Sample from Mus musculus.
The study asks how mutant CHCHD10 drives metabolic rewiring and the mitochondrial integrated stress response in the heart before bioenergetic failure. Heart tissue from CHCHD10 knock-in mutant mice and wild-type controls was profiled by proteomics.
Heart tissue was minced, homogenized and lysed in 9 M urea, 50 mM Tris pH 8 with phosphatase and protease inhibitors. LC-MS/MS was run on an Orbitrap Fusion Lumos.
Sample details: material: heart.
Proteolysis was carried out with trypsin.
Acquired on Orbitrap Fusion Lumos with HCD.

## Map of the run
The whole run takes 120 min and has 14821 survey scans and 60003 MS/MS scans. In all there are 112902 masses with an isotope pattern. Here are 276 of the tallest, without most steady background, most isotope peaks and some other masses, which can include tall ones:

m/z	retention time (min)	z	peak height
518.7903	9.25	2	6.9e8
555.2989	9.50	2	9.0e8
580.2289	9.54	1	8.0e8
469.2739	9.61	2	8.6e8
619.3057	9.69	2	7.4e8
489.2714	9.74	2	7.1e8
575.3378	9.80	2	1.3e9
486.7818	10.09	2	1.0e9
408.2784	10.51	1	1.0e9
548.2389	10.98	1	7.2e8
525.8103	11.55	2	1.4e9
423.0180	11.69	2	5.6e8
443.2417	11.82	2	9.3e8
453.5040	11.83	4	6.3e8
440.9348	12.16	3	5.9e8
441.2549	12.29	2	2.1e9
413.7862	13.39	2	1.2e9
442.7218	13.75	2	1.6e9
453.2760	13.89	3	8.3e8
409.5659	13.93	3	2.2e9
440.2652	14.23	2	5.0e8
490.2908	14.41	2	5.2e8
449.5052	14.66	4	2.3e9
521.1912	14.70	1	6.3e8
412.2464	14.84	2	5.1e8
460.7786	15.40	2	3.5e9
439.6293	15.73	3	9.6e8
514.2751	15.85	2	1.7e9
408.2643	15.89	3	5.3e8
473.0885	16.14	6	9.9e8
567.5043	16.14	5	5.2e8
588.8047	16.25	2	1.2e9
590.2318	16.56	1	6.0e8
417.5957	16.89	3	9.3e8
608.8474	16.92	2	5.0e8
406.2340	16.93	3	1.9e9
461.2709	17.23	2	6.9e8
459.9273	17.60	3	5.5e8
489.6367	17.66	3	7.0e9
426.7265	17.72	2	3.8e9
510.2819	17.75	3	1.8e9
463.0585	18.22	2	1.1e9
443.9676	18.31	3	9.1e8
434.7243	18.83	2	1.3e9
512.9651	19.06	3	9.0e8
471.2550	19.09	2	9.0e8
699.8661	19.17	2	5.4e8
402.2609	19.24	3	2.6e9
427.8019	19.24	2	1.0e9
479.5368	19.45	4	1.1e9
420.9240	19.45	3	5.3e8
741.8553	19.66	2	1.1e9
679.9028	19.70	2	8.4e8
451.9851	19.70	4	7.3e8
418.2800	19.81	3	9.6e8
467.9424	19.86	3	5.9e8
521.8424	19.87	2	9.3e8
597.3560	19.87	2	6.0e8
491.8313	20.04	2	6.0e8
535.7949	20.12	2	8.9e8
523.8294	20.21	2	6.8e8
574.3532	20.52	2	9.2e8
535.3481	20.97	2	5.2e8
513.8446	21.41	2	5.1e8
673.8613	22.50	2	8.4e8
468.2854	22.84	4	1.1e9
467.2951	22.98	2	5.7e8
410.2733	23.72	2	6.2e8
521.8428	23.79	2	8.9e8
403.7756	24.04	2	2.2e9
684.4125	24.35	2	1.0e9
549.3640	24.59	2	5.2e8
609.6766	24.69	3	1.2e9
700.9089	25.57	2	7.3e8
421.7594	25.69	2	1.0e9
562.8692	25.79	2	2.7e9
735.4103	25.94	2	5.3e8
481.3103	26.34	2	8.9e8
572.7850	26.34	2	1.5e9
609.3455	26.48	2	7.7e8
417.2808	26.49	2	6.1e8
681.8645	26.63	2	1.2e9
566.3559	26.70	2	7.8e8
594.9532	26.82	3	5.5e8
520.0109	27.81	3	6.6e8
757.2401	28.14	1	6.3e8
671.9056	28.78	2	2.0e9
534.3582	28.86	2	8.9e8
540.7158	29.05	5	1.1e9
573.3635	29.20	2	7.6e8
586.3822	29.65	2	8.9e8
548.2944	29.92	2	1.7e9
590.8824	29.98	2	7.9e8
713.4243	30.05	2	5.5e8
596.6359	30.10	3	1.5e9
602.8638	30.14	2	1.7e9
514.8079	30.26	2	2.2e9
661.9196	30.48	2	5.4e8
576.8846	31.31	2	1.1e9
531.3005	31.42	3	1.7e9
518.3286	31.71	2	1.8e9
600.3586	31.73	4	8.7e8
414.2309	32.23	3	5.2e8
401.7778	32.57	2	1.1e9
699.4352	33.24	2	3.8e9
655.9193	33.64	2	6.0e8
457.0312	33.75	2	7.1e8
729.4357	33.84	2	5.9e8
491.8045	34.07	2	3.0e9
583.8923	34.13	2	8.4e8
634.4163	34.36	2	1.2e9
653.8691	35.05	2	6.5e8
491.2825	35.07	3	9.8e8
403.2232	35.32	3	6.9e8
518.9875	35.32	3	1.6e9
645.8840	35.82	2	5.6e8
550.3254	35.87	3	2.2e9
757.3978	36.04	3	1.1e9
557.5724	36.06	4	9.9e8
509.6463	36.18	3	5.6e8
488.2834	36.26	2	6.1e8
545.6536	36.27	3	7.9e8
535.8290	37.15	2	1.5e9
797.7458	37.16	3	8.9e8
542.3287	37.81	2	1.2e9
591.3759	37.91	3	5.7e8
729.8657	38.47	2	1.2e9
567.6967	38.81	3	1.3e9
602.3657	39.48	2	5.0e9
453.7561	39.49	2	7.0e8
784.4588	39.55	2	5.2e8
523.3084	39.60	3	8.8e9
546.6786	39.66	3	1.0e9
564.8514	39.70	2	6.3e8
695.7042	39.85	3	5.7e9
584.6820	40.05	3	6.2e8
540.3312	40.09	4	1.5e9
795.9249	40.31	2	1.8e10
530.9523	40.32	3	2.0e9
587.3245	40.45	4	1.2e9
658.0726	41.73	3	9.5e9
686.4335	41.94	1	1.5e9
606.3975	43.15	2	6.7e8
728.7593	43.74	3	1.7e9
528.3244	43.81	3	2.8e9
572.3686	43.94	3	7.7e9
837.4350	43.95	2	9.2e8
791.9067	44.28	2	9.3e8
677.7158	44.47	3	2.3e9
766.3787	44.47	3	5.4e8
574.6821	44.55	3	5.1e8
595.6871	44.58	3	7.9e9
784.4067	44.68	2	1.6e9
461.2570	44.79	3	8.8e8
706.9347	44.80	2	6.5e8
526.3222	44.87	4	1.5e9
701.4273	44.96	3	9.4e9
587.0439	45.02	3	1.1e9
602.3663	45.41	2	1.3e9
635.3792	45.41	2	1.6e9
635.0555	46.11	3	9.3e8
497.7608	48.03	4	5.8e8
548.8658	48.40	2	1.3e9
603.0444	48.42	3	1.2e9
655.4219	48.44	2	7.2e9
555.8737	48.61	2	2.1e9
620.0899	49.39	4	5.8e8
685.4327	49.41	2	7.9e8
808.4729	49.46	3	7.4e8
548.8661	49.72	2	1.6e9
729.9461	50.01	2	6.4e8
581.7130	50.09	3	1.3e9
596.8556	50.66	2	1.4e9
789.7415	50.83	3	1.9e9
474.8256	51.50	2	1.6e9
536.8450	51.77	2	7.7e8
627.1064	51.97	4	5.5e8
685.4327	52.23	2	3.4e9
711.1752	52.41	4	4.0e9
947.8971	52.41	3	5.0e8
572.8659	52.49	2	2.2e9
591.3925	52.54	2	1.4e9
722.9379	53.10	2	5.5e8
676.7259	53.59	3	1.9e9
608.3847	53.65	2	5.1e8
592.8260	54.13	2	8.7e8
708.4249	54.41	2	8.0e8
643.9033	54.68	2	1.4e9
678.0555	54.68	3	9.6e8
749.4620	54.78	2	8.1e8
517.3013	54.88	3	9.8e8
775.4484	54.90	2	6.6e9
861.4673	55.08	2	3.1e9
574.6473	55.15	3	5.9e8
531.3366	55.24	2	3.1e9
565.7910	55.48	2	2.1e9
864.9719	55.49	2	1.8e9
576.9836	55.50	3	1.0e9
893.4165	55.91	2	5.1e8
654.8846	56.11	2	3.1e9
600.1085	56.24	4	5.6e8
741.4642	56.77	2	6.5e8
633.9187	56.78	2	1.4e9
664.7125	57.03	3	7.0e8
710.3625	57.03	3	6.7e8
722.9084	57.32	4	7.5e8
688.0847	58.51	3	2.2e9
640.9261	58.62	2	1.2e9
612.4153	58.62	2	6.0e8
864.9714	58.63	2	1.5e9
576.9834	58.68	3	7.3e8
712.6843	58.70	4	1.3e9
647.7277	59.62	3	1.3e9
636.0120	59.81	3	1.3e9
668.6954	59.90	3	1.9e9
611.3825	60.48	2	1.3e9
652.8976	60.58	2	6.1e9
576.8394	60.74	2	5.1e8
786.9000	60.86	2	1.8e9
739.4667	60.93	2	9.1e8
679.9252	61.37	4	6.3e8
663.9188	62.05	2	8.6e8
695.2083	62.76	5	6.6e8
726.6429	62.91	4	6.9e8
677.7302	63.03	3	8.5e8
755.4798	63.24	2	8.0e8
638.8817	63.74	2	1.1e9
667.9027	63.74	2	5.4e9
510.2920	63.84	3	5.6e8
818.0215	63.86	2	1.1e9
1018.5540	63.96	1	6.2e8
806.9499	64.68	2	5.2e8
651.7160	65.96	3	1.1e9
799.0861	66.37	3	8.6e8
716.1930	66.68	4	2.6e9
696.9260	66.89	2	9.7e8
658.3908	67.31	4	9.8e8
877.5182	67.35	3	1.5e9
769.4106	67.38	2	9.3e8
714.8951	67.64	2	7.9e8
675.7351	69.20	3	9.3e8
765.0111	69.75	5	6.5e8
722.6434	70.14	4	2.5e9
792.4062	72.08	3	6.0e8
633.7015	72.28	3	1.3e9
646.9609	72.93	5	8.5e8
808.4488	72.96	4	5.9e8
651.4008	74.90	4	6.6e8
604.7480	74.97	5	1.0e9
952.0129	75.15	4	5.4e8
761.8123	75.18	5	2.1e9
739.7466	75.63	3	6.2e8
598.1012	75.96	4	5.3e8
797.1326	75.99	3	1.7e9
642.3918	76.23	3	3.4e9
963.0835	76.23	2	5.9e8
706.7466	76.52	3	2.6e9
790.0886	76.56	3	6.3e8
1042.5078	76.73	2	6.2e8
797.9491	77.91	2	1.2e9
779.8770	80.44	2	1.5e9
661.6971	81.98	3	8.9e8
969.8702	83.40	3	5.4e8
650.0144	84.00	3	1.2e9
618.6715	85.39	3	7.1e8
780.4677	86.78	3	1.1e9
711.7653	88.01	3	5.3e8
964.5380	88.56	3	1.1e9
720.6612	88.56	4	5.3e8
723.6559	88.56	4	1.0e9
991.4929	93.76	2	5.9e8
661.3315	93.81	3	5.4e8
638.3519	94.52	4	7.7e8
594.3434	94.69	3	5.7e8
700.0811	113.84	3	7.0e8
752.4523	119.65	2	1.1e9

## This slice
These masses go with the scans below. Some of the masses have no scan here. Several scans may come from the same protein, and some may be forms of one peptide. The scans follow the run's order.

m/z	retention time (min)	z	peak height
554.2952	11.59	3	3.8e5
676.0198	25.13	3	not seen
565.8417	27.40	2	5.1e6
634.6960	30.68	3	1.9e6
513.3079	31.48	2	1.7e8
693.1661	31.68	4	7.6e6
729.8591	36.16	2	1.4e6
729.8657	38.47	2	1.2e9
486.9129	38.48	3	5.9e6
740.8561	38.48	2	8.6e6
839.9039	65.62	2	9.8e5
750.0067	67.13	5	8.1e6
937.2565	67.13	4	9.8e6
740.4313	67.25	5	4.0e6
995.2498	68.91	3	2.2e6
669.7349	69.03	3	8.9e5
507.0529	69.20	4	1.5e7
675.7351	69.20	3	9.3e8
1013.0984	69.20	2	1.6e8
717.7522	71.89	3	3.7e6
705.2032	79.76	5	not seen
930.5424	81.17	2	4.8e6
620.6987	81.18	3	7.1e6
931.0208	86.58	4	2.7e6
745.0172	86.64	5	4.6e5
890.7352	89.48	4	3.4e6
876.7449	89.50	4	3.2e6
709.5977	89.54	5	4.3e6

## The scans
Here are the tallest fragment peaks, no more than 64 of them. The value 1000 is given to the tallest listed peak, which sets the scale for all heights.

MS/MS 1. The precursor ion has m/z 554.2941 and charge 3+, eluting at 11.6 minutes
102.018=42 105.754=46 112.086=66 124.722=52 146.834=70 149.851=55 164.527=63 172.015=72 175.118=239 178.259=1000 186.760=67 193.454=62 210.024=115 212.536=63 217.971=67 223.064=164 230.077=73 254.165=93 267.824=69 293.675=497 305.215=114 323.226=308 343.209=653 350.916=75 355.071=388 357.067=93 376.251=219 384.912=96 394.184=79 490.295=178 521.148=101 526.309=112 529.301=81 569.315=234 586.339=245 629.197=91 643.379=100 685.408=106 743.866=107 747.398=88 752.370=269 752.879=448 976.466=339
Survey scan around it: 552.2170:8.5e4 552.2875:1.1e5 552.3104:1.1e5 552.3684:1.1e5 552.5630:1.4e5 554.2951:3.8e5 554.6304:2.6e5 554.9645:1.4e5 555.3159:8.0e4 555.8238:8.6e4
Ions assigned:
  175.118 y1+
  586.339 y5+
  293.675 y5++
  685.408 y6+
  343.209 y6++
  376.251 b1+
  490.295 b2+
  747.398 b4+
  976.466 b7+
  569.315 y5-NH3+
  230.077 int(GGD)
  112.086 immonium R-NH3
  305.215 intact tag
What it could be: {"[TMTpro]-ANQEGGDVPGTRR": 0.99}

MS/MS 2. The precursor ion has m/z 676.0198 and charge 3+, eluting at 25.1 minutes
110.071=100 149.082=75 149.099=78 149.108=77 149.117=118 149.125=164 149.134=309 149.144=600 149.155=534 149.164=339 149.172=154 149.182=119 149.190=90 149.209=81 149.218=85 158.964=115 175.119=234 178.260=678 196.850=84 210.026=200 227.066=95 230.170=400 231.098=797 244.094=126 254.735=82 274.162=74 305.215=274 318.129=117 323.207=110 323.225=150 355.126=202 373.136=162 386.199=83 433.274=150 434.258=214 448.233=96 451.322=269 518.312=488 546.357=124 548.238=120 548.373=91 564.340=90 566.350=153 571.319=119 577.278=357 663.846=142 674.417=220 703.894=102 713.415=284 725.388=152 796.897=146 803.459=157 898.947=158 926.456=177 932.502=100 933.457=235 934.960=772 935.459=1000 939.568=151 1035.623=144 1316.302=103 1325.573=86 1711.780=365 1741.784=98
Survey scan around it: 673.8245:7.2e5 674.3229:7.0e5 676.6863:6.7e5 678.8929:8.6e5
Ions assigned:
  175.119 y1+
  448.233 y3+
  577.278 y4+
  663.846 y8++
  796.897 y10++
  434.258 b1+
  571.319 b2+
  386.199 b4++
  725.388 b7++
  110.071 immonium H
  305.215 intact tag
What it could be: {"[TMTpro]-EHEAMK[TMTpro]DELC[Carbamidomethyl]R": 0.90}

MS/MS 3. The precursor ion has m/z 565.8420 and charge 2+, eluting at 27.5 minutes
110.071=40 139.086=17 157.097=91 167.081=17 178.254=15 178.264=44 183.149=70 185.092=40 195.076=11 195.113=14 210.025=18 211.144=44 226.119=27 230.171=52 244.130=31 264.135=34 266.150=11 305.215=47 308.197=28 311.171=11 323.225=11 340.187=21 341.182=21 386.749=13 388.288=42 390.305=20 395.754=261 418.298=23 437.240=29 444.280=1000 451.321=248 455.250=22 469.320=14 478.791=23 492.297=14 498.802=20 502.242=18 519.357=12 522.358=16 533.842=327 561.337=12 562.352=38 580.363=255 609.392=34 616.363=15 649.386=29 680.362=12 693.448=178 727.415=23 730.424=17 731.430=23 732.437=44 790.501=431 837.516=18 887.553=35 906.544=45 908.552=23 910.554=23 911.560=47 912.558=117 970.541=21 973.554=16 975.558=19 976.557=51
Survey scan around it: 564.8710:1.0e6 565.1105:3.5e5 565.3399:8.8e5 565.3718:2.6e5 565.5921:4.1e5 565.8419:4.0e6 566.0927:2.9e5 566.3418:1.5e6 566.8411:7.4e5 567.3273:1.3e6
Ions assigned:
  451.321 y1+
  580.363 y2+
  693.448 y3+
  790.501 y4+
  395.754 y4++
  887.553 y5+
  444.280 y5++
  157.097 b2+
  244.130 b3+
  341.182 b4+
  680.362 b7+
  562.352 y2-H2O+
  386.749 y4-H2O++
  478.791 y6-H2O++
  139.086 b2-H2O+
  226.119 b3-H2O+
  167.081 int(SP-H2O)
  183.149 int(PL-CO)
  185.092 int(SP)
  195.113 int(PP)
  211.144 int(PL)
  308.197 int(PPL)
  340.187 int(PLE)
  437.240 int(PPLE)
  305.215 intact tag
What it could be: {"VGSPPLEK[TMTpro]": 0.99}

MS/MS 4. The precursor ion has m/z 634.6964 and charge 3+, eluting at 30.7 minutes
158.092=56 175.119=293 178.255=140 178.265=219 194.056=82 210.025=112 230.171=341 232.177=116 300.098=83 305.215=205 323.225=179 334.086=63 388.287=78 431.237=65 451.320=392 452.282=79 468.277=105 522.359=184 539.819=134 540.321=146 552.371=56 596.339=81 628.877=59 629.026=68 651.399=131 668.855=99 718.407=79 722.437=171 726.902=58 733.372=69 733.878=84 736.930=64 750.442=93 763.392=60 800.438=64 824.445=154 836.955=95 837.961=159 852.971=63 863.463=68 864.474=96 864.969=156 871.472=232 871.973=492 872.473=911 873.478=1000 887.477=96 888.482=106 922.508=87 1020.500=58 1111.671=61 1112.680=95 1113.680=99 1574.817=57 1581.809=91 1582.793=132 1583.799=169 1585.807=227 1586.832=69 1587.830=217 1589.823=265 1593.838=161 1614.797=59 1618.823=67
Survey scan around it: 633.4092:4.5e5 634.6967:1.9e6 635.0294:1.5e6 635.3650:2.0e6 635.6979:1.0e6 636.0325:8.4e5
Ions assigned:
  175.119 y1+
  431.237 y4+
  539.819 y7++
  468.277 b1+
  596.339 b3+
  824.445 b5+
  628.877 b6++
  864.474 b11++
  158.092 y1-NH3+
  629.026 parent-NH3+++
  305.215 intact tag
  540.321 y7++ isotope
  864.969 b11++ isotope
What it could be: {"[TMTpro]-YGALDK[TMTpro]NTAQGR": 0.90}

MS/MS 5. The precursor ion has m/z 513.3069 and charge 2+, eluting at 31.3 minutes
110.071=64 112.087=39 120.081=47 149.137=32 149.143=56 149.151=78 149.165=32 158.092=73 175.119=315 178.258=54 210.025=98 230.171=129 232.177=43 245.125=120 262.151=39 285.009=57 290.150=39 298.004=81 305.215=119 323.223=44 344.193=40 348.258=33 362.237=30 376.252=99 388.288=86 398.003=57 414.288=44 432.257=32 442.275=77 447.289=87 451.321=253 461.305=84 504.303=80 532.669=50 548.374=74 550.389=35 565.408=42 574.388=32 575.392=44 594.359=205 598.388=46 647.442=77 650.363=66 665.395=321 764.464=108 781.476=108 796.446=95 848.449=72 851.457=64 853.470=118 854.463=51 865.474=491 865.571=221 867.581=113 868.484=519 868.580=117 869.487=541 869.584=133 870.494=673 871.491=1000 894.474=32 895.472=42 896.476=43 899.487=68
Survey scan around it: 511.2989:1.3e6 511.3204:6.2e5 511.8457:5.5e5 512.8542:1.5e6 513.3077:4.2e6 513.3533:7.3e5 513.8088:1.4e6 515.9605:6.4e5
Ions assigned:
  175.119 y1+
  262.151 y2+
  432.257 y4+
  650.363 y6+
  376.252 b1+
  447.289 b2+
  594.359 b3+
  665.395 b4+
  764.464 b5+
  158.092 y1-NH3+
  245.125 y2-NH3+
  344.193 y3-NH3+
  348.258 a1+
  504.303 parent-H2O++
  290.150 int(AFA)
  112.087 immonium R-NH3
  120.081 immonium F
  305.215 intact tag
What it could be: {"[TMTpro]-AAFAVSR": 0.99}

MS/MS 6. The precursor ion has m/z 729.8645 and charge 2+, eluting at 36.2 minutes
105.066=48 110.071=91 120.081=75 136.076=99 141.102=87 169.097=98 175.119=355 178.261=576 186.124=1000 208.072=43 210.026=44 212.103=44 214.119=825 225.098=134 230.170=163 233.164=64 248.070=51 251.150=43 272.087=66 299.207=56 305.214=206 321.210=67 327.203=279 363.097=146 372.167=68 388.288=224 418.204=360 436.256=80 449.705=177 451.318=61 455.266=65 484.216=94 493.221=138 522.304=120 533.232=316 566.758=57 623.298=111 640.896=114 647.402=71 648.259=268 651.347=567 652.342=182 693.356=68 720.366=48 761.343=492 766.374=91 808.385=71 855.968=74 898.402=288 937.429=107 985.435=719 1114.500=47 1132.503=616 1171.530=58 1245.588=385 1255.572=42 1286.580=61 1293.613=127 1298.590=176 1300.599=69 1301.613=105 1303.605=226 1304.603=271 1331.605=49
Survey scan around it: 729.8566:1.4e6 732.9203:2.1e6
Ions assigned:
  175.119 y1+
  522.304 y4+
  651.347 y5+
  766.374 y6+
  436.256 b1+
  693.356 b3+
  808.385 b4+
  937.429 b5+
  1171.530 b7+
  136.076 immonium Y
  305.214 intact tag
What it could be: {"[TMTpro]-MEQDEYALR": 0.90}

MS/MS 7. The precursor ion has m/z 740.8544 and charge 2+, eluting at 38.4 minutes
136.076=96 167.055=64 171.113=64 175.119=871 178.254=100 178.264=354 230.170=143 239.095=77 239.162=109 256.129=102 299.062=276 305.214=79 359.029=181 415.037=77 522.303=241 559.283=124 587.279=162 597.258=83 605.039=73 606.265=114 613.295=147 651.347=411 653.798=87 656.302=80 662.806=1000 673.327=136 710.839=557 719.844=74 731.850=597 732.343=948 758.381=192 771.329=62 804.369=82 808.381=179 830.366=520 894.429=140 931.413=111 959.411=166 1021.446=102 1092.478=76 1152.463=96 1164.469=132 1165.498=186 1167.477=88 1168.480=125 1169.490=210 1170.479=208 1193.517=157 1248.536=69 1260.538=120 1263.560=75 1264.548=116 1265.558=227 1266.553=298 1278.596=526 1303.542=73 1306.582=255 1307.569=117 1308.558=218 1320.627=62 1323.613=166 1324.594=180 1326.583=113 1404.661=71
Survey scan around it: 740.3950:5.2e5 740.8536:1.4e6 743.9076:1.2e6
Compared with scan 6, the neutral mass is about 21.98 Da heavier. Shared peaks include scan 6's y1+, y4+ and y5+. Shifted by that mass: scan 6's b4+ to 830.366, b5+ to 959.411, b7+ to 1193.517.
Ions assigned:
  175.119 y1+
  522.303 y4+
  651.347 y5+
  894.429 y7+
  587.279 b2+
  830.366 b4+
  959.411 b5+
  1193.517 b7+
  1306.582 b8+
  559.283 a2+
  931.413 a5+
  1278.596 a8+
  731.850 parent-H2O++
  732.343 parent-NH3++
  136.076 immonium Y
  305.214 intact tag
What it could be: {"[TMTpro]-MEQDEYALR with a sodium ion in place of a proton (+21.982 Da) (unlocalised)": 0.90}

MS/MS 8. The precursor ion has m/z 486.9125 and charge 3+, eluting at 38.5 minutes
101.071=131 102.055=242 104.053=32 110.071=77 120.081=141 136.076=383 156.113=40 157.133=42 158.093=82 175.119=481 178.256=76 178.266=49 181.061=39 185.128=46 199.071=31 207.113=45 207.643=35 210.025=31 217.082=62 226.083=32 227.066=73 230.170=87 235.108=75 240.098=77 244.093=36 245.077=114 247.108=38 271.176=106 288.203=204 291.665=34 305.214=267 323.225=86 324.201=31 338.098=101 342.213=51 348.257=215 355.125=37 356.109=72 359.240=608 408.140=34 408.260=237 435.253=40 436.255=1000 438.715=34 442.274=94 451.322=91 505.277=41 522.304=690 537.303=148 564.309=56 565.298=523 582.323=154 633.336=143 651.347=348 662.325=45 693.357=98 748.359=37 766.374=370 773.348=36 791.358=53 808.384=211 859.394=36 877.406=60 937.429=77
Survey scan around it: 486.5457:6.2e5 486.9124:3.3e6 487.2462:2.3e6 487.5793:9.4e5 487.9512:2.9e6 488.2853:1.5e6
Same neutral mass as scan 6, at another charge, but 2 min later. Shared peaks include scan 6's b1+, b3+, b4+, b5+, y1+, y4+, y5+ and y6+.
Ions assigned:
  175.119 y1+
  288.203 y2+
  359.240 y3+
  522.304 y4+
  651.347 y5+
  766.374 y6+
  436.255 b1+
  565.298 b2+
  693.357 b3+
  808.384 b4+
  937.429 b5+
  158.093 y1-NH3+
  271.176 y2-NH3+
  342.213 y3-NH3+
  505.277 y4-NH3+
  633.336 y5-H2O+
  748.359 y6-H2O+
  877.406 y7-NH3+
  438.715 y7-H2O++
  791.358 b4-NH3+
  408.260 a1+
  537.303 a2+
  157.133 int(AL-CO)
  185.128 int(AL)
  207.113 int(YA-CO)
  217.082 int(DE-CO)
  227.066 int(DE-H2O)
  235.108 int(YA)
  244.093 int(QD)
  245.077 int(DE)
  408.140 int(DEY)
  101.071 immonium Q
  102.055 immonium E
  104.053 immonium M
  136.076 immonium Y
  305.214 intact tag
What it could be: {"[TMTpro]-MEQDEYALR": 0.99}

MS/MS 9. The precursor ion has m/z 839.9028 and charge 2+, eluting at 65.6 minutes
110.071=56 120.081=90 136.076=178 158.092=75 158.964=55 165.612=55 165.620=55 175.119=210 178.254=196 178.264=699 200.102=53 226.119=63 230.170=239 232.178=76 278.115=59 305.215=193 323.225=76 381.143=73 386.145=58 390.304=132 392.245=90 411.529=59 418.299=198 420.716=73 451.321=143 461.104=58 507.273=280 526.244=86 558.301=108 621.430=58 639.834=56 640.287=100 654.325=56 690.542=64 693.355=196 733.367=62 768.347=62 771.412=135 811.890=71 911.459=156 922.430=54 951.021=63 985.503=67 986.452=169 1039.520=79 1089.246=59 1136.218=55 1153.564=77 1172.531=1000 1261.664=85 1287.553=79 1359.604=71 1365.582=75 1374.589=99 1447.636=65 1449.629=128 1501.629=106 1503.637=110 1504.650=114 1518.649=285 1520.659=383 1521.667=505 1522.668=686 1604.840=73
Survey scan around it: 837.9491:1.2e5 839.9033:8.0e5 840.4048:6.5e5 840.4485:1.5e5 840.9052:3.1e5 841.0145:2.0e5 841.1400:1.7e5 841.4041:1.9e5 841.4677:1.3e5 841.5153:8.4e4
Ions assigned:
  175.119 y1+
  526.244 y4+
  640.287 y5+
  768.347 y6+
  986.452 y8+
  1172.531 y9+
  1287.553 y10+
  392.245 b1+
  507.273 b2+
  693.355 b3+
  911.459 b5+
  1039.520 b6+
  1153.564 b7+
  158.092 y1-NH3+
  120.081 immonium F
  136.076 immonium Y
  305.215 intact tag
What it could be: {"[TMTpro]-SDWFAQNYMGR": 0.99}

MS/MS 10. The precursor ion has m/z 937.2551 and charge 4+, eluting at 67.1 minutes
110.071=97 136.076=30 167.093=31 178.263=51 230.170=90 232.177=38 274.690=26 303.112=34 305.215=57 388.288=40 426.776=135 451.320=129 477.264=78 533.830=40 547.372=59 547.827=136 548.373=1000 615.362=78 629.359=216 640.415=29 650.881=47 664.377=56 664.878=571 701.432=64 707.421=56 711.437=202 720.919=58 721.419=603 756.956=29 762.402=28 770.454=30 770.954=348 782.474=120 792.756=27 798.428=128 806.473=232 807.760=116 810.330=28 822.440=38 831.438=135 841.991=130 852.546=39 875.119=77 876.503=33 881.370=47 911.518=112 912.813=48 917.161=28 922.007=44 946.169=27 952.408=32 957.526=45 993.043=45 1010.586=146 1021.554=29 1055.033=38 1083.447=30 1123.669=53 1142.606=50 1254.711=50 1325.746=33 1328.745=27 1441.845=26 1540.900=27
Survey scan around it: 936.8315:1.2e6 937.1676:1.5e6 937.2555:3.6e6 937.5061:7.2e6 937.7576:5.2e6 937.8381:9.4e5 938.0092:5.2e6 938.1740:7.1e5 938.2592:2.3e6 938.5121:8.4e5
Ions assigned:
  451.320 y1+
  548.373 y2+
  274.690 y2++
  711.437 y3+
  782.474 y4+
  911.518 y5+
  1010.586 y6+
  1123.669 y7+
  1254.711 y8+
  1325.746 y9+
  852.546 b2+
  426.776 b2++
  547.827 b5++
  629.359 b6++
  1328.745 b7+
  664.878 b7++
  721.419 b8++
  1540.900 b9+
  770.954 b9++
  806.473 b10++
  841.991 b11++
  922.007 b12++
  957.526 b13++
  993.043 b14++
  1021.554 b15++
  1142.606 b18++
  807.760 b19+++
  831.438 b20+++
  875.119 b21+++
  912.813 b22+++
  303.112 int(AAC[Carbamidomethyl])
  110.071 immonium H
  136.076 immonium Y
  305.215 intact tag
What it could be: {"[TMTpro]-K[TMTpro]DGGQYALVAAC[Carbamidomethyl]AAGGQGHAMIVEAYPK[TMTpro]": 0.99}

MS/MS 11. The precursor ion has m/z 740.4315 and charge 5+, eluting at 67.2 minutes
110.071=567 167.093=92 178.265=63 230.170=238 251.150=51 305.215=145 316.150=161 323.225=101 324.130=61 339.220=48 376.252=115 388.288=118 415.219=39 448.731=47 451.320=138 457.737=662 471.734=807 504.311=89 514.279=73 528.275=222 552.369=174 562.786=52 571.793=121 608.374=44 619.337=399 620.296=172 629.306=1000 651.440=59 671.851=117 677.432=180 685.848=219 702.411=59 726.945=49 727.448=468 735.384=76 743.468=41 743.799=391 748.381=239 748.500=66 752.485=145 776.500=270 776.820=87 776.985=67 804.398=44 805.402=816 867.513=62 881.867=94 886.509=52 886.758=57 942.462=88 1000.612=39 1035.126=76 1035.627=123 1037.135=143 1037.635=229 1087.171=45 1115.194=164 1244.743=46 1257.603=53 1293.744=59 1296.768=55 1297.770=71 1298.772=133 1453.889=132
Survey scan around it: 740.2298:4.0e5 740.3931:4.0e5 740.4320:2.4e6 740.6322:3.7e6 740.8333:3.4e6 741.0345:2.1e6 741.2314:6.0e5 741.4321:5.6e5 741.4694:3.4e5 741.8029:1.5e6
Ions assigned:
  451.320 y1+
  552.369 y2+
  651.440 y3+
  752.485 y4+
  867.513 y5+
  1453.889 y8+
  727.448 y8++
  776.985 y9++
  1115.194 y12++
  743.799 y12+++
  776.820 y13+++
  881.867 y16+++
  376.252 b1+
  504.311 b2+
  619.337 b3+
  748.381 b4+
  805.402 b5+
  942.462 b6+
  471.734 b6++
  528.275 b7++
  571.793 b8++
  1257.603 b9+
  629.306 b9++
  685.848 b10++
  735.384 b11++
  562.786 b8-H2O++
  620.296 b9-H2O++
  251.150 int(HL)
  316.150 int(LSD)
  324.130 int(EGH)
  415.219 int(SDIV)
  677.432 int(PFK[TMTpro])
  702.411 int(PGK[TMTpro]D)
  776.500 int(VPFK[TMTpro])
  110.071 immonium H
  305.215 intact tag
What it could be: {"[TMTpro]-AQDEGHLSDIVPFK[TMTpro]VPGK[TMTpro]DTVTK[TMTpro]": 0.99}

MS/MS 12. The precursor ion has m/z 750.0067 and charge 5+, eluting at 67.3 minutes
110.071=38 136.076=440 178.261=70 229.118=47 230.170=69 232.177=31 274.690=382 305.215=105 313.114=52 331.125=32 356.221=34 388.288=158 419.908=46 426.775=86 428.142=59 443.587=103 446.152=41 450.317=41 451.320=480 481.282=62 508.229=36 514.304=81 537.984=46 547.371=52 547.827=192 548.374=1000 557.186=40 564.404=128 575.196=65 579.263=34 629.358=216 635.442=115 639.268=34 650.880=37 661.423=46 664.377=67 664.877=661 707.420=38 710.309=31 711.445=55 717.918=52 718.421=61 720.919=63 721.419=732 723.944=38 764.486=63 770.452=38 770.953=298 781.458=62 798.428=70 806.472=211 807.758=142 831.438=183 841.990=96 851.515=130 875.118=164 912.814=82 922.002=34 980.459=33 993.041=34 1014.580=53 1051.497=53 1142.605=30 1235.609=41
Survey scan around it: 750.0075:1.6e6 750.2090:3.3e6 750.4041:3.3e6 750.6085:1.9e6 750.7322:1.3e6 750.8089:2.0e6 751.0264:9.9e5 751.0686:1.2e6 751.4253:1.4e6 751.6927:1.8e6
The same neutral mass as scan 10, in a different charge state and at about the same time. The peaks in common include that scan's b18++, b19+++, b20+++, b21+++, b22+++, y1+, y2+ and y2++.
Ions assigned:
  451.320 y1+
  548.374 y2+
  274.690 y2++
  356.221 y3++
  426.775 b2++
  547.827 b5++
  629.358 b6++
  664.877 b7++
  721.419 b8++
  770.953 b9++
  806.472 b10++
  841.990 b11++
  922.002 b12++
  993.041 b14++
  1142.605 b18++
  807.758 b19+++
  831.438 b20+++
  875.118 b21+++
  912.814 b22+++
  229.118 int(VE)
  110.071 immonium H
  136.076 immonium Y
  305.215 intact tag
What it could be: {"[TMTpro]-K[TMTpro]DGGQYALVAAC[Carbamidomethyl]AAGGQGHAMIVEAYPK[TMTpro]": 0.99}

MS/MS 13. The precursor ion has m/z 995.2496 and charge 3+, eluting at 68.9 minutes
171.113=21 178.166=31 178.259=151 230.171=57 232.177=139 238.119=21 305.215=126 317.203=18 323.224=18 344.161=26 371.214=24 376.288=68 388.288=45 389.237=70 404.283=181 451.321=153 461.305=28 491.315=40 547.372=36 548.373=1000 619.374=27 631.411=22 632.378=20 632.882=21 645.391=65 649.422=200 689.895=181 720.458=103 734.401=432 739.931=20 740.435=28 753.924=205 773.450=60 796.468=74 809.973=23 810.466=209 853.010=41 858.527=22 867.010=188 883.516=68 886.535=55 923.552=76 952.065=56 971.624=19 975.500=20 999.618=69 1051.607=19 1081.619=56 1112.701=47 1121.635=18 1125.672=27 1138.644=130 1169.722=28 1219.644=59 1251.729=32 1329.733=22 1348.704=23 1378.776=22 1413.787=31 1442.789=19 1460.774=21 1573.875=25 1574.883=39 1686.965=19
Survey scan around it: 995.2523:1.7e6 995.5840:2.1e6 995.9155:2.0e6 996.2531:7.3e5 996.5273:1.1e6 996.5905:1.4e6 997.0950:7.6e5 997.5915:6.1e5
Ions assigned:
  451.321 y1+
  548.373 y2+
  649.422 y3+
  720.458 y4+
  883.516 y5+
  1081.619 y7+
  1138.644 y8+
  1251.729 y9+
  1125.672 y15++
  404.283 b1+
  491.315 b2+
  619.374 b3+
  734.401 b4+
  632.378 b6++
  1378.776 b7+
  689.895 b7++
  753.924 b8++
  810.466 b9++
  867.010 b10++
  923.552 b11++
  952.065 b12++
  631.411 y3-H2O+
  376.288 a1+
  171.113 int(LG)
  645.391 int(DPK[TMTpro])
  773.450 int(QDPK[TMTpro])
  886.535 int(PK[TMTpro]DQL)
  999.618 int(PK[TMTpro]DQLL)
  305.215 intact tag
  632.882 b6++ isotope
What it could be: {"[TMTpro]-VSQDPK[TMTpro]DQLLLGPTYATPK[TMTpro]": 0.99}

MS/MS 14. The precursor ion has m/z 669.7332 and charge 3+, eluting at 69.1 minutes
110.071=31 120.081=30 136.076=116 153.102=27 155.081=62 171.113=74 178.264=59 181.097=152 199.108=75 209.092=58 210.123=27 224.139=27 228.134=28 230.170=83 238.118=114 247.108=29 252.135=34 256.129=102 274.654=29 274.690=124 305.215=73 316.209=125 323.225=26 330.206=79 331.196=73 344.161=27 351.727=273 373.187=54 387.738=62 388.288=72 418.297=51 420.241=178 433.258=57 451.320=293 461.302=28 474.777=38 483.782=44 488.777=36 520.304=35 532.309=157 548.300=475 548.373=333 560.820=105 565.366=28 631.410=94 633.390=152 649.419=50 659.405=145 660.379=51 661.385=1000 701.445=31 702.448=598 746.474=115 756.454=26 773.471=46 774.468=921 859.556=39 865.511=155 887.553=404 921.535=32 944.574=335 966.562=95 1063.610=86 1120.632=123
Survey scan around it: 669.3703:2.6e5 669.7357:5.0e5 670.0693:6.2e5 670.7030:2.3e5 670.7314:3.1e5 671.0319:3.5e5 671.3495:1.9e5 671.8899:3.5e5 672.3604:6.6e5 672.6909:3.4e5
Ions assigned:
  451.320 y1+
  548.373 y2+
  274.690 y2++
  631.410 y3+
  316.209 y3++
  702.448 y4+
  351.727 y4++
  865.511 y5+
  433.258 y5++
  966.562 y6+
  483.782 y6++
  1063.610 y7+
  532.309 y7++
  1120.632 y8+
  560.820 y8++
  420.241 b1+
  548.300 b2+
  661.385 b3+
  774.468 b4+
  887.553 b5+
  944.574 b6+
  474.777 y6-H2O++
  756.454 b4-H2O+
  520.304 a2+
  633.390 a3+
  746.474 a4+
  859.556 a5+
  153.102 int(T[Dehydrated]P-CO)
  155.081 int(GP)
  171.113 int(LG)
  181.097 int(T[Dehydrated]P)
  199.108 int(PT)
  238.118 int(GPT-H2O)
  252.135 int(AT[Dehydrated]P)
  256.129 int(GPT)
  136.076 immonium Y
  305.215 intact tag
What it could be: {"[TMTpro]-DQLLLGPTYAT[Dehydrated]PK[TMTpro]": 0.85}

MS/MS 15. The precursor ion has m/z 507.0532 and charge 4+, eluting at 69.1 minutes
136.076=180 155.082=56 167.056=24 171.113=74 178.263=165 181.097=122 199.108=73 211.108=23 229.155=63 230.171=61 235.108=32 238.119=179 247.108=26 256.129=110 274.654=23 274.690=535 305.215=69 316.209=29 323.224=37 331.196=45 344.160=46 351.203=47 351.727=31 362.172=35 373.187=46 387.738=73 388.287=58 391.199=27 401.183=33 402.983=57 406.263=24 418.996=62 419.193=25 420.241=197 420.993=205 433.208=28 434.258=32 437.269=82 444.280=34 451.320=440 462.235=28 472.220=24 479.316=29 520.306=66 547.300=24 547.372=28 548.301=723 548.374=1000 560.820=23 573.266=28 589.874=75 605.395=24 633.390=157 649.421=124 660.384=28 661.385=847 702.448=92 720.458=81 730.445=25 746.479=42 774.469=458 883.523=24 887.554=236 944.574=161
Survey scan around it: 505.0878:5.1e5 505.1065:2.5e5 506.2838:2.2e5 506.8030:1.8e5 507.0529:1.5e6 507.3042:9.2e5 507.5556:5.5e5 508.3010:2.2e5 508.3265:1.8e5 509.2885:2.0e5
Against scan 14, this peptide measures about 18.01 Da heavier. The peaks in common include scan 14's b2+, b3+, b4+, b5+, b6+, y1+, y2+ and y2++. Moved by the same mass: that scan's y3+ to 649.421, y4+ to 720.458, y5+ to 883.523.
Ions assigned:
  451.320 y1+
  548.374 y2+
  274.690 y2++
  649.421 y3+
  720.458 y4+
  883.523 y5+
  420.241 b1+
  548.301 b2+
  661.385 b3+
  774.469 b4+
  887.554 b5+
  944.574 b6+
  316.209 y3-H2O++
  702.448 y4-H2O+
  351.727 y4-H2O++
  560.820 y8-H2O++
  730.445 y11-H2O++
  520.306 a2+
  633.390 a3+
  746.479 a4+
  155.082 int(GP)
  171.113 int(LG)
  181.097 int(PT-H2O)
  199.108 int(PT)
  235.108 int(YA)
  238.119 int(GPT-H2O)
  256.129 int(GPT)
  344.160 int(PTY-H2O)
  362.172 int(PTY)
  419.193 int(GPTY)
  433.208 int(PTYA)
  136.076 immonium Y
  305.215 intact tag
What it could be: {"[TMTpro]-DQLLLGPTYATPK[TMTpro]": 0.99}

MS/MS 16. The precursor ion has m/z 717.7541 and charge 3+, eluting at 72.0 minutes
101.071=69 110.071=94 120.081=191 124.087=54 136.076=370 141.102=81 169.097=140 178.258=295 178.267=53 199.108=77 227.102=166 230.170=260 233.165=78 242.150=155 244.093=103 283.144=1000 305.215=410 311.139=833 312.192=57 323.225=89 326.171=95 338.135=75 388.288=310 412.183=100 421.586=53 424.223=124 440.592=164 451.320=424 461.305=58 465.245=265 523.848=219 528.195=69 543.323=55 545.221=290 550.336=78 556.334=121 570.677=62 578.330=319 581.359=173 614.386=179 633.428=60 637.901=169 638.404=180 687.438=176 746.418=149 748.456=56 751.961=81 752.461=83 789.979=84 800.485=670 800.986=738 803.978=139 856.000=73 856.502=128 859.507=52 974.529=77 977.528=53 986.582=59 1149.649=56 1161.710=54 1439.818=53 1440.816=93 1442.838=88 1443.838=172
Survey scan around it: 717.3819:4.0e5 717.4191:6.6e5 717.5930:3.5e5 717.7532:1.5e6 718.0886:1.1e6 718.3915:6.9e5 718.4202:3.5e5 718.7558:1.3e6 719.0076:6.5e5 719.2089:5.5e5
Ions assigned:
  451.320 y1+
  614.386 y2+
  523.848 y3++
  1161.710 y4+
  581.359 y4++
  637.901 y5++
  687.438 y6++
  751.961 y7++
  800.485 y8++
  311.139 b2+
  424.223 b3+
  856.000 y9-NH3++
  283.144 a2+
  199.108 int(PE-CO)
  227.102 int(PE)
  242.150 int(LQ)
  326.171 int(PEV)
  986.582 int(PEVLDK[TMTpro])
  101.071 immonium Q
  120.081 immonium F
  136.076 immonium Y
  305.215 intact tag
  638.404 y5++ isotope
  752.461 y7++ isotope
  800.986 y8++ isotope
  856.502 y9-NH3++ isotope
What it could be: {"YFLQPEVLDK[TMTpro]YK[TMTpro]": 0.99}

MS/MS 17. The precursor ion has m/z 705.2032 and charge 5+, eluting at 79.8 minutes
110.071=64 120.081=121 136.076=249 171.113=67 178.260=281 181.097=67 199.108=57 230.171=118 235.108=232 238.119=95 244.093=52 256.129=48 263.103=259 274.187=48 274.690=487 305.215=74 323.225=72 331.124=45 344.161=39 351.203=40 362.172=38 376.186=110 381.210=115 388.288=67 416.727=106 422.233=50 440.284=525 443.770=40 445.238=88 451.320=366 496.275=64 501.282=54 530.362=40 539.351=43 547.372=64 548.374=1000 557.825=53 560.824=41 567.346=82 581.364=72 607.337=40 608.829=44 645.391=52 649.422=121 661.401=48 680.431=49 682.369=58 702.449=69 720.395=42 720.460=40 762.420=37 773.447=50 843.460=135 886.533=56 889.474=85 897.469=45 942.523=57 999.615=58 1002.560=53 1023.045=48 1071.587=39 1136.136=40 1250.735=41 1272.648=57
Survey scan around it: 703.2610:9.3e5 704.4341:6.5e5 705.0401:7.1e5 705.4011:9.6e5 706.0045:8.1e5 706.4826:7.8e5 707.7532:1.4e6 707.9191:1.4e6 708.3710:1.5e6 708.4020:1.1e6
Relative to scan 13, this peptide measures about 538.25 Da heavier. The peaks in common include that scan's y1+, y2+, y3+ and y4+. Shifted by that mass, divided by the ion's charge: scan 13's b1+ to 942.523 (b5+ here), b4+ to 1272.648 (b8+ here), b8++ to 1023.045 (b12++ here), b10++ to 1136.136 (b14++ here).
Ions assigned:
  451.320 y1+
  548.374 y2+
  274.690 y2++
  649.422 y3+
  720.460 y4+
  843.460 b4+
  942.523 b5+
  1272.648 b8+
  1023.045 b12++
  1136.136 b14++
  530.362 y2-H2O+
  702.449 y4-H2O+
  560.824 y8-H2O++
  171.113 int(LG)
  181.097 int(PT-H2O)
  199.108 int(PT)
  235.108 int(YA)
  238.119 int(GPT-H2O)
  244.093 int(QD)
  256.129 int(GPT)
  331.124 int(SQD)
  344.161 int(PTY-H2O)
  362.172 int(PTY)
  645.391 int(DPK[TMTpro])
  773.447 int(QDPK[TMTpro])
  886.533 int(PK[TMTpro]DQL)
  999.615 int(PK[TMTpro]DQLL)
  120.081 immonium F
  136.076 immonium Y
  305.215 intact tag
What it could be: {"[TMTpro]-DFIYVSQDPK[TMTpro]DQLLLGPTYATPK[TMTpro]": 0.90}

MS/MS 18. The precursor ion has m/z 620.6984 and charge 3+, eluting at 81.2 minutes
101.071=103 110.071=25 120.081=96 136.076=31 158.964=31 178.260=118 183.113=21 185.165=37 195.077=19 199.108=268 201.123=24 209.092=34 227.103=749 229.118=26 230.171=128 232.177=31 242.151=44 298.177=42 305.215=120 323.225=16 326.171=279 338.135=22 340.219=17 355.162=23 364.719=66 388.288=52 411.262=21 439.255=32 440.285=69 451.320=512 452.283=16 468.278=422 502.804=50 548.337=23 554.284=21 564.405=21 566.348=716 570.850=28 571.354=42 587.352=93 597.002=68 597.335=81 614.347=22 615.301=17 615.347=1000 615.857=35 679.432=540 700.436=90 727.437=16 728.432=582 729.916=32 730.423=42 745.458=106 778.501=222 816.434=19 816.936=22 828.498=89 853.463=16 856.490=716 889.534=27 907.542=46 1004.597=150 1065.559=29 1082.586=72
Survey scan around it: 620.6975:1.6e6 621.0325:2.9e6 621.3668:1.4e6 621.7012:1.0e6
Ions assigned:
  451.320 y1+
  566.348 y2+
  679.432 y3+
  340.219 y3++
  778.501 y4+
  907.542 y5+
  1004.597 y6+
  502.804 y6++
  468.278 b1+
  615.347 b2+
  728.432 b3+
  856.490 b4+
  1082.586 b6+
  548.337 y2-H2O+
  889.534 y5-H2O+
  597.335 b2-H2O+
  1065.559 b6-NH3+
  440.285 a1+
  587.352 a2+
  700.436 a3+
  828.498 a4+
  199.108 int(PE-CO)
  201.123 int(EV-CO)
  209.092 int(PE-H2O)
  227.103 int(PE)
  229.118 int(EV)
  242.151 int(LQ)
  326.171 int(PEV)
  355.162 int(QPE)
  439.255 int(PEVL)
  554.284 int(PEVLD)
  101.071 immonium Q
  120.081 immonium F
  136.076 immonium Y
  305.215 intact tag
What it could be: {"[TMTpro]-YFLQPEVLDK[TMTpro]": 0.99}

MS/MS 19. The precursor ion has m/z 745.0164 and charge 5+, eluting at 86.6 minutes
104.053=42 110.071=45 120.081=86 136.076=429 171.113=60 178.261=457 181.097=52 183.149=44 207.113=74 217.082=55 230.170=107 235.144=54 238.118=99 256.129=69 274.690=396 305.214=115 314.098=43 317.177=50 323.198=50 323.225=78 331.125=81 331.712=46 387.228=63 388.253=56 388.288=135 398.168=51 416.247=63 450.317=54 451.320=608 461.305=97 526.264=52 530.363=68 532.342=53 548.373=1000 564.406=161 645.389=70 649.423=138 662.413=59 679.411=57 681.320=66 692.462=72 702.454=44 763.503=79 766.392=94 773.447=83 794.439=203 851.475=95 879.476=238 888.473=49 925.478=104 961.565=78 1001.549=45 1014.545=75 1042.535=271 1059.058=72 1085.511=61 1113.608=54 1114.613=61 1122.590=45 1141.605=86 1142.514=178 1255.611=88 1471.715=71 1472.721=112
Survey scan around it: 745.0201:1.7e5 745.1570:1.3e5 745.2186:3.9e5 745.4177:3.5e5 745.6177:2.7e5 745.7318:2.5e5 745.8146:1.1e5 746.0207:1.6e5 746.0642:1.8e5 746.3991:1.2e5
Relative to scan 17, the neutral mass is about 199.07 Da heavier. Shared peaks include that scan's y1+, y2+, y2++ and y3+. Shifted by that mass, divided by the ion's charge: scan 17's b4+ to 1042.535 (b8+ here), b5+ to 1141.605 (b9+ here), b8+ to 1471.715 (b12+ here), b12++ to 1122.590 (b16++ here).
Ions assigned:
  451.320 y1+
  548.373 y2+
  274.690 y2++
  649.423 y3+
  766.392 b6+
  879.476 b7+
  1042.535 b8+
  1141.605 b9+
  1471.715 b12+
  1122.590 b16++
  530.363 y2-H2O+
  702.454 y4-H2O+
  207.113 a2+
  851.475 a7+
  1014.545 a8+
  1113.608 a9+
  171.113 int(LG)
  238.118 int(GPT-H2O)
  256.129 int(GPT)
  331.125 int(SQD)
  645.389 int(DPK[TMTpro])
  773.447 int(QDPK[TMTpro])
  120.081 immonium F
  136.076 immonium Y
  305.214 intact tag
  1114.613 a9+ isotope
  1472.721 b12+ isotope
What it could be: {"AYLRDFIYVSQDPK[TMTpro]DQLLLGPTYATPK[TMTpro]": 0.90}

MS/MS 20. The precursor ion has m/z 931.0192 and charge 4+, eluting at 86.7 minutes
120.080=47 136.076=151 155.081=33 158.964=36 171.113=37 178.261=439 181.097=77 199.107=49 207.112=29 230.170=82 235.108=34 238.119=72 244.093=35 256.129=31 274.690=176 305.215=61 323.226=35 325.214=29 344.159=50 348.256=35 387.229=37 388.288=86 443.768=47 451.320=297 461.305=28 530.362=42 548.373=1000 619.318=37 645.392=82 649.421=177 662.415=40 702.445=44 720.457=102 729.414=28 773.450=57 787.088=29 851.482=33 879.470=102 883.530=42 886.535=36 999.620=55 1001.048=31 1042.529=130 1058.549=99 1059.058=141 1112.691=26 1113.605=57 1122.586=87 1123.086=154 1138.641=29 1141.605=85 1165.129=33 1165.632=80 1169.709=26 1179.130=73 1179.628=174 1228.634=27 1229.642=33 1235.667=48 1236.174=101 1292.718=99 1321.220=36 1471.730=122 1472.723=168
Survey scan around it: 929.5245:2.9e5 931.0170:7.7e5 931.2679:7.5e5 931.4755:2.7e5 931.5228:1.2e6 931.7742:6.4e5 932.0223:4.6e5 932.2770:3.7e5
The same neutral mass as scan 19, in a different charge state and at about the same time. The peaks in common include scan 19's b8+, b9+, b12+, b16++, y1+, y2+, y2++ and y3+.
Ions assigned:
  451.320 y1+
  548.373 y2+
  274.690 y2++
  649.421 y3+
  325.214 y3++
  720.457 y4+
  883.530 y5+
  1138.641 y8+
  235.108 b2+
  619.318 b5+
  879.470 b7+
  1042.529 b8+
  1141.605 b9+
  1228.634 b10+
  1471.730 b12+
  1001.048 b14++
  1058.549 b15++
  1122.586 b16++
  1179.130 b17++
  1235.667 b18++
  530.362 y2-H2O+
  702.445 y4-H2O+
  207.112 a2+
  851.482 a7+
  1113.605 a9+
  155.081 int(GP)
  171.113 int(LG)
  181.097 int(PT-H2O)
  199.107 int(PT)
  238.119 int(GPT-H2O)
  244.093 int(QD)
  256.129 int(GPT)
  645.392 int(DPK[TMTpro])
  773.450 int(QDPK[TMTpro])
  886.535 int(PK[TMTpro]DQL)
  999.620 int(PK[TMTpro]DQLL)
  120.080 immonium F
  136.076 immonium Y
  305.215 intact tag
  1059.058 b15++ isotope
  1123.086 b16++ isotope
  1179.628 b17++ isotope
  1229.642 b10+ isotope
  1236.174 b18++ isotope
  1472.723 b12+ isotope
What it could be: {"AYLRDFIYVSQDPK[TMTpro]DQLLLGPTYATPK[TMTpro]": 0.99}

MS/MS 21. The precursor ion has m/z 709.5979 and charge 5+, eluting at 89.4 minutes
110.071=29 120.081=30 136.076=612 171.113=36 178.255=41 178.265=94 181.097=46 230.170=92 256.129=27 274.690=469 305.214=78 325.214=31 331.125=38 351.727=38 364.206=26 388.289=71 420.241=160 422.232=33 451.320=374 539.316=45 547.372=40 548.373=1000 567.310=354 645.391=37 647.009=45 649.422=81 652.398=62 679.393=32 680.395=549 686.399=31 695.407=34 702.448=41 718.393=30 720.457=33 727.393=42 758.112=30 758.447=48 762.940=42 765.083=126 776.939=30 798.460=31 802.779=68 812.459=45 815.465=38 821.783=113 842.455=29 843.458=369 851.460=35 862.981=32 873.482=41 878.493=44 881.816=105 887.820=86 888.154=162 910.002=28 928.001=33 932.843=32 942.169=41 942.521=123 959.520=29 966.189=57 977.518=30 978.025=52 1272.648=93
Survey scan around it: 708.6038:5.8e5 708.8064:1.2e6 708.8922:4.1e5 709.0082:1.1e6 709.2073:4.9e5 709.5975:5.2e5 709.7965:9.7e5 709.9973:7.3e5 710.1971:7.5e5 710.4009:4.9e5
Ions assigned:
  451.320 y1+
  548.373 y2+
  274.690 y2++
  649.422 y3+
  325.214 y3++
  720.457 y4+
  758.112 y15+++
  420.241 b1+
  567.310 b2+
  680.395 b3+
  843.458 b4+
  942.521 b5+
  1272.648 b8+
  702.448 y4-H2O+
  351.727 y4-H2O++
  862.981 y13-H2O++
  539.316 a2+
  652.398 a3+
  815.465 a4+
  171.113 int(LG)
  256.129 int(GPT)
  331.125 int(SQD)
  645.391 int(DPK[TMTpro])
  120.081 immonium F
  136.076 immonium Y
  305.214 intact tag
  758.447 y15+++ isotope
What it could be: {"[TMTpro]-DFIYVSQDPK[TMTpro]DQLLLGPTYATPK[TMTpro], carrying a sodium ion in place of a proton (+21.982 Da) at an undetermined site": 0.40}

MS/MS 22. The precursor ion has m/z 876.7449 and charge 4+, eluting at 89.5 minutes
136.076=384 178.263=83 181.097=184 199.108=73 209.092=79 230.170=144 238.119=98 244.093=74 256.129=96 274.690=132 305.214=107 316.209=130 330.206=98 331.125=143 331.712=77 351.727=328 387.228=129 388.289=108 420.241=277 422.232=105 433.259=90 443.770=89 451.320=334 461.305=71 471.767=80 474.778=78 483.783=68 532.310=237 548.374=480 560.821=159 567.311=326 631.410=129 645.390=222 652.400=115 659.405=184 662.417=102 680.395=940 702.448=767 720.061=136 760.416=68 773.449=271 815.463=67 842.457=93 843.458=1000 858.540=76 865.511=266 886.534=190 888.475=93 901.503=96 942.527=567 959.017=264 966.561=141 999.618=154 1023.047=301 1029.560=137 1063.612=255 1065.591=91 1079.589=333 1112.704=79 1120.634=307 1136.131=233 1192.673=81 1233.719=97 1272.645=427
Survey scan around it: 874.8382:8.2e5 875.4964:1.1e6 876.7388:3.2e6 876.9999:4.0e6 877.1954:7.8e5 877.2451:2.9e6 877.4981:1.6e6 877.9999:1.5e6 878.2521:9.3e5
Relative to scan 17, the neutral mass is about 18.03 Da lighter. Recurring here: scan 17's b4+, b5+, b8+, b12++, b14++, y1+, y2+ and y2++.
Ions assigned:
  451.320 y1+
  548.374 y2+
  274.690 y2++
  631.410 y3+
  316.209 y3++
  702.448 y4+
  351.727 y4++
  865.511 y5+
  433.259 y5++
  966.561 y6+
  483.783 y6++
  1063.612 y7+
  532.310 y7++
  1120.634 y8+
  560.821 y8++
  1233.719 y9+
  420.241 b1+
  567.311 b2+
  680.395 b3+
  843.458 b4+
  942.527 b5+
  1029.560 b6+
  1272.645 b8+
  901.503 b10++
  959.017 b11++
  1023.047 b12++
  1079.589 b13++
  1136.131 b14++
  1192.673 b15++
  474.778 y6-H2O++
  652.400 a3+
  815.463 a4+
  181.097 int(T[Dehydrated]P)
  199.108 int(PT)
  238.119 int(GPT-H2O)
  244.093 int(QD)
  256.129 int(GPT)
  331.125 int(SQD)
  645.390 int(DPK[TMTpro])
  760.416 int(DPK[TMTpro]D)
  773.449 int(QDPK[TMTpro])
  886.534 int(PK[TMTpro]DQL)
  999.618 int(PK[TMTpro]DQLL)
  136.076 immonium Y
  305.214 intact tag
What it could be: {"[TMTpro]-DFIYVSQDPK[TMTpro]DQLLLGPTYAT[Dehydrated]PK[TMTpro]": 0.90}

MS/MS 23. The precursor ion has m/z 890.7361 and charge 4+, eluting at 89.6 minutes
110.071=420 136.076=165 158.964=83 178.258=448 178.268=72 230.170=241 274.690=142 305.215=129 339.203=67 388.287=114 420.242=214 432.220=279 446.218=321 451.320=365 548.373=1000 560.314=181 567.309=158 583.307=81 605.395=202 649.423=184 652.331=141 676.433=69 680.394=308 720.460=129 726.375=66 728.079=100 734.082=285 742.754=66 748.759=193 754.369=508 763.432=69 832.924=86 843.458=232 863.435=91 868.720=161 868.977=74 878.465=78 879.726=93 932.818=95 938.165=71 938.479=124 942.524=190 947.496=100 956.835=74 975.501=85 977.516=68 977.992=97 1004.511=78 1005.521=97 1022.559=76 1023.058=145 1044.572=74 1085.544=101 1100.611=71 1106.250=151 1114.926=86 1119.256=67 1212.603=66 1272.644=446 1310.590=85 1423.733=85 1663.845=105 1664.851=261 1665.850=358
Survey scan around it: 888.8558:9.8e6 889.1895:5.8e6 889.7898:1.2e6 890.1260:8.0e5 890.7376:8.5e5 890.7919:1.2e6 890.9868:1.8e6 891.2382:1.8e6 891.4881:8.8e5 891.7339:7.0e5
Compared with scan 17, this peptide measures about 37.94 Da heavier. The peaks in common include that scan's b4+, b5+, b8+, y1+, y2+, y2++, y3+ and y4+.
Ions assigned:
  451.320 y1+
  548.373 y2+
  274.690 y2++
  649.423 y3+
  720.460 y4+
  763.432 y15+++
  420.242 b1+
  567.309 b2+
  680.394 b3+
  843.458 b4+
  942.524 b5+
  1272.644 b8+
  977.992 b11++
  136.076 immonium Y
  305.215 intact tag
What it could be: {"[TMTpro]-DFIYVSQDPK[TMTpro]DQLLLGPTYATPK[TMTpro] plus a calcium ion in place of two protons (+37.947 Da), site not determined": 0.90}

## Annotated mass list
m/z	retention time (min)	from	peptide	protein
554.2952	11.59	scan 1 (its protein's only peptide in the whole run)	[TMTpro]-ANQEGGDVPGTRR	Ldlrap1 (rests on one peptide)
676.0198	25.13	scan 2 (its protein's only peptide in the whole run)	[TMTpro]-EHEAMK[TMTpro]DELC[Carbamidomethyl]R	Mfap5 (rests on one peptide)
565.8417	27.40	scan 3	VGSPPLEK[TMTpro]	Hadhb
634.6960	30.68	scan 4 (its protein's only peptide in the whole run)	[TMTpro]-YGALDK[TMTpro]NTAQGR	Dhrs7b (rests on one peptide)
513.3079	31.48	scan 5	[TMTpro]-AAFAVSR	Hadhb
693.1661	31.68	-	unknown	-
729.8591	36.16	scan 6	[TMTpro]-MEQDEYALR	Hadhb
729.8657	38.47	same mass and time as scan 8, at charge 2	[TMTpro]-MEQDEYALR	Hadhb
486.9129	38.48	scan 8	[TMTpro]-MEQDEYALR	Hadhb
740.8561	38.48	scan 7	[TMTpro]-MEQDEYALR with a sodium ion in place of a proton (+21.982 Da); the site is not settled	Hadhb
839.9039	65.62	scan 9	[TMTpro]-SDWFAQNYMGR	Hadhb
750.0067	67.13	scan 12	[TMTpro]-K[TMTpro]DGGQYALVAAC[Carbamidomethyl]AAGGQGHAMIVEAYPK[TMTpro]	Hadhb
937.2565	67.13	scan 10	[TMTpro]-K[TMTpro]DGGQYALVAAC[Carbamidomethyl]AAGGQGHAMIVEAYPK[TMTpro]	Hadhb
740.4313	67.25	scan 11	[TMTpro]-AQDEGHLSDIVPFK[TMTpro]VPGK[TMTpro]DTVTK[TMTpro]	Hadhb
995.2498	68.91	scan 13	[TMTpro]-VSQDPK[TMTpro]DQLLLGPTYATPK[TMTpro]	Hadhb
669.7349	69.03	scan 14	[TMTpro]-DQLLLGPTYAT[Dehydrated]PK[TMTpro]	Hadhb
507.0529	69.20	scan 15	[TMTpro]-DQLLLGPTYATPK[TMTpro]	Hadhb
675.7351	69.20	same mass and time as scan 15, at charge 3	[TMTpro]-DQLLLGPTYATPK[TMTpro]	Hadhb
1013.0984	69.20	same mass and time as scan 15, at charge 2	[TMTpro]-DQLLLGPTYATPK[TMTpro]	Hadhb
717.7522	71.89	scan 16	YFLQPEVLDK[TMTpro]YK[TMTpro]	Nceh1
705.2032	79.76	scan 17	[TMTpro]-DFIYVSQDPK[TMTpro]DQLLLGPTYATPK[TMTpro]	Hadhb
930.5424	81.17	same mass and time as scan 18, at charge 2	[TMTpro]-YFLQPEVLDK[TMTpro]	Nceh1
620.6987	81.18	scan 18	[TMTpro]-YFLQPEVLDK[TMTpro]	Nceh1
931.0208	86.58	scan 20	AYLRDFIYVSQDPK[TMTpro]DQLLLGPTYATPK[TMTpro]	Hadhb
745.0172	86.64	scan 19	AYLRDFIYVSQDPK[TMTpro]DQLLLGPTYATPK[TMTpro]	Hadhb
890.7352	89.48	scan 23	[TMTpro]-DFIYVSQDPK[TMTpro]DQLLLGPTYATPK[TMTpro] + a calcium ion in place of two protons (+37.947 Da) (site open)	Hadhb
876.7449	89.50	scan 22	[TMTpro]-DFIYVSQDPK[TMTpro]DQLLLGPTYAT[Dehydrated]PK[TMTpro]	Hadhb
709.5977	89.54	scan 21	[TMTpro]-DFIYVSQDPK[TMTpro]DQLLLGPTYATPK[TMTpro] with a sodium ion in place of a proton (+21.982 Da) (unlocalised) (only a guess)	Hadhb, if the peptide is right

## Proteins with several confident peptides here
- Scans 3, 5, 6, 7, 8, 9, 10, 11, 12, 13, 14, 15, 17, 19, 20, 22 and 23: 10 peptides of Trifunctional enzyme subunit beta, mitochondrial (Hadhb, Q99JY0). These scans cover residues 233-248, 256-278, 336-362, 396-406, 410-417 and 448-475 of its 475 residues. Scan 21 may belong here too.
- Scans 16 and 18: 2 peptides of Neutral cholesterol ester hydrolase 1 (Nceh1, Q8BLF1). These scans cover residues 168-179 of its 408 residues.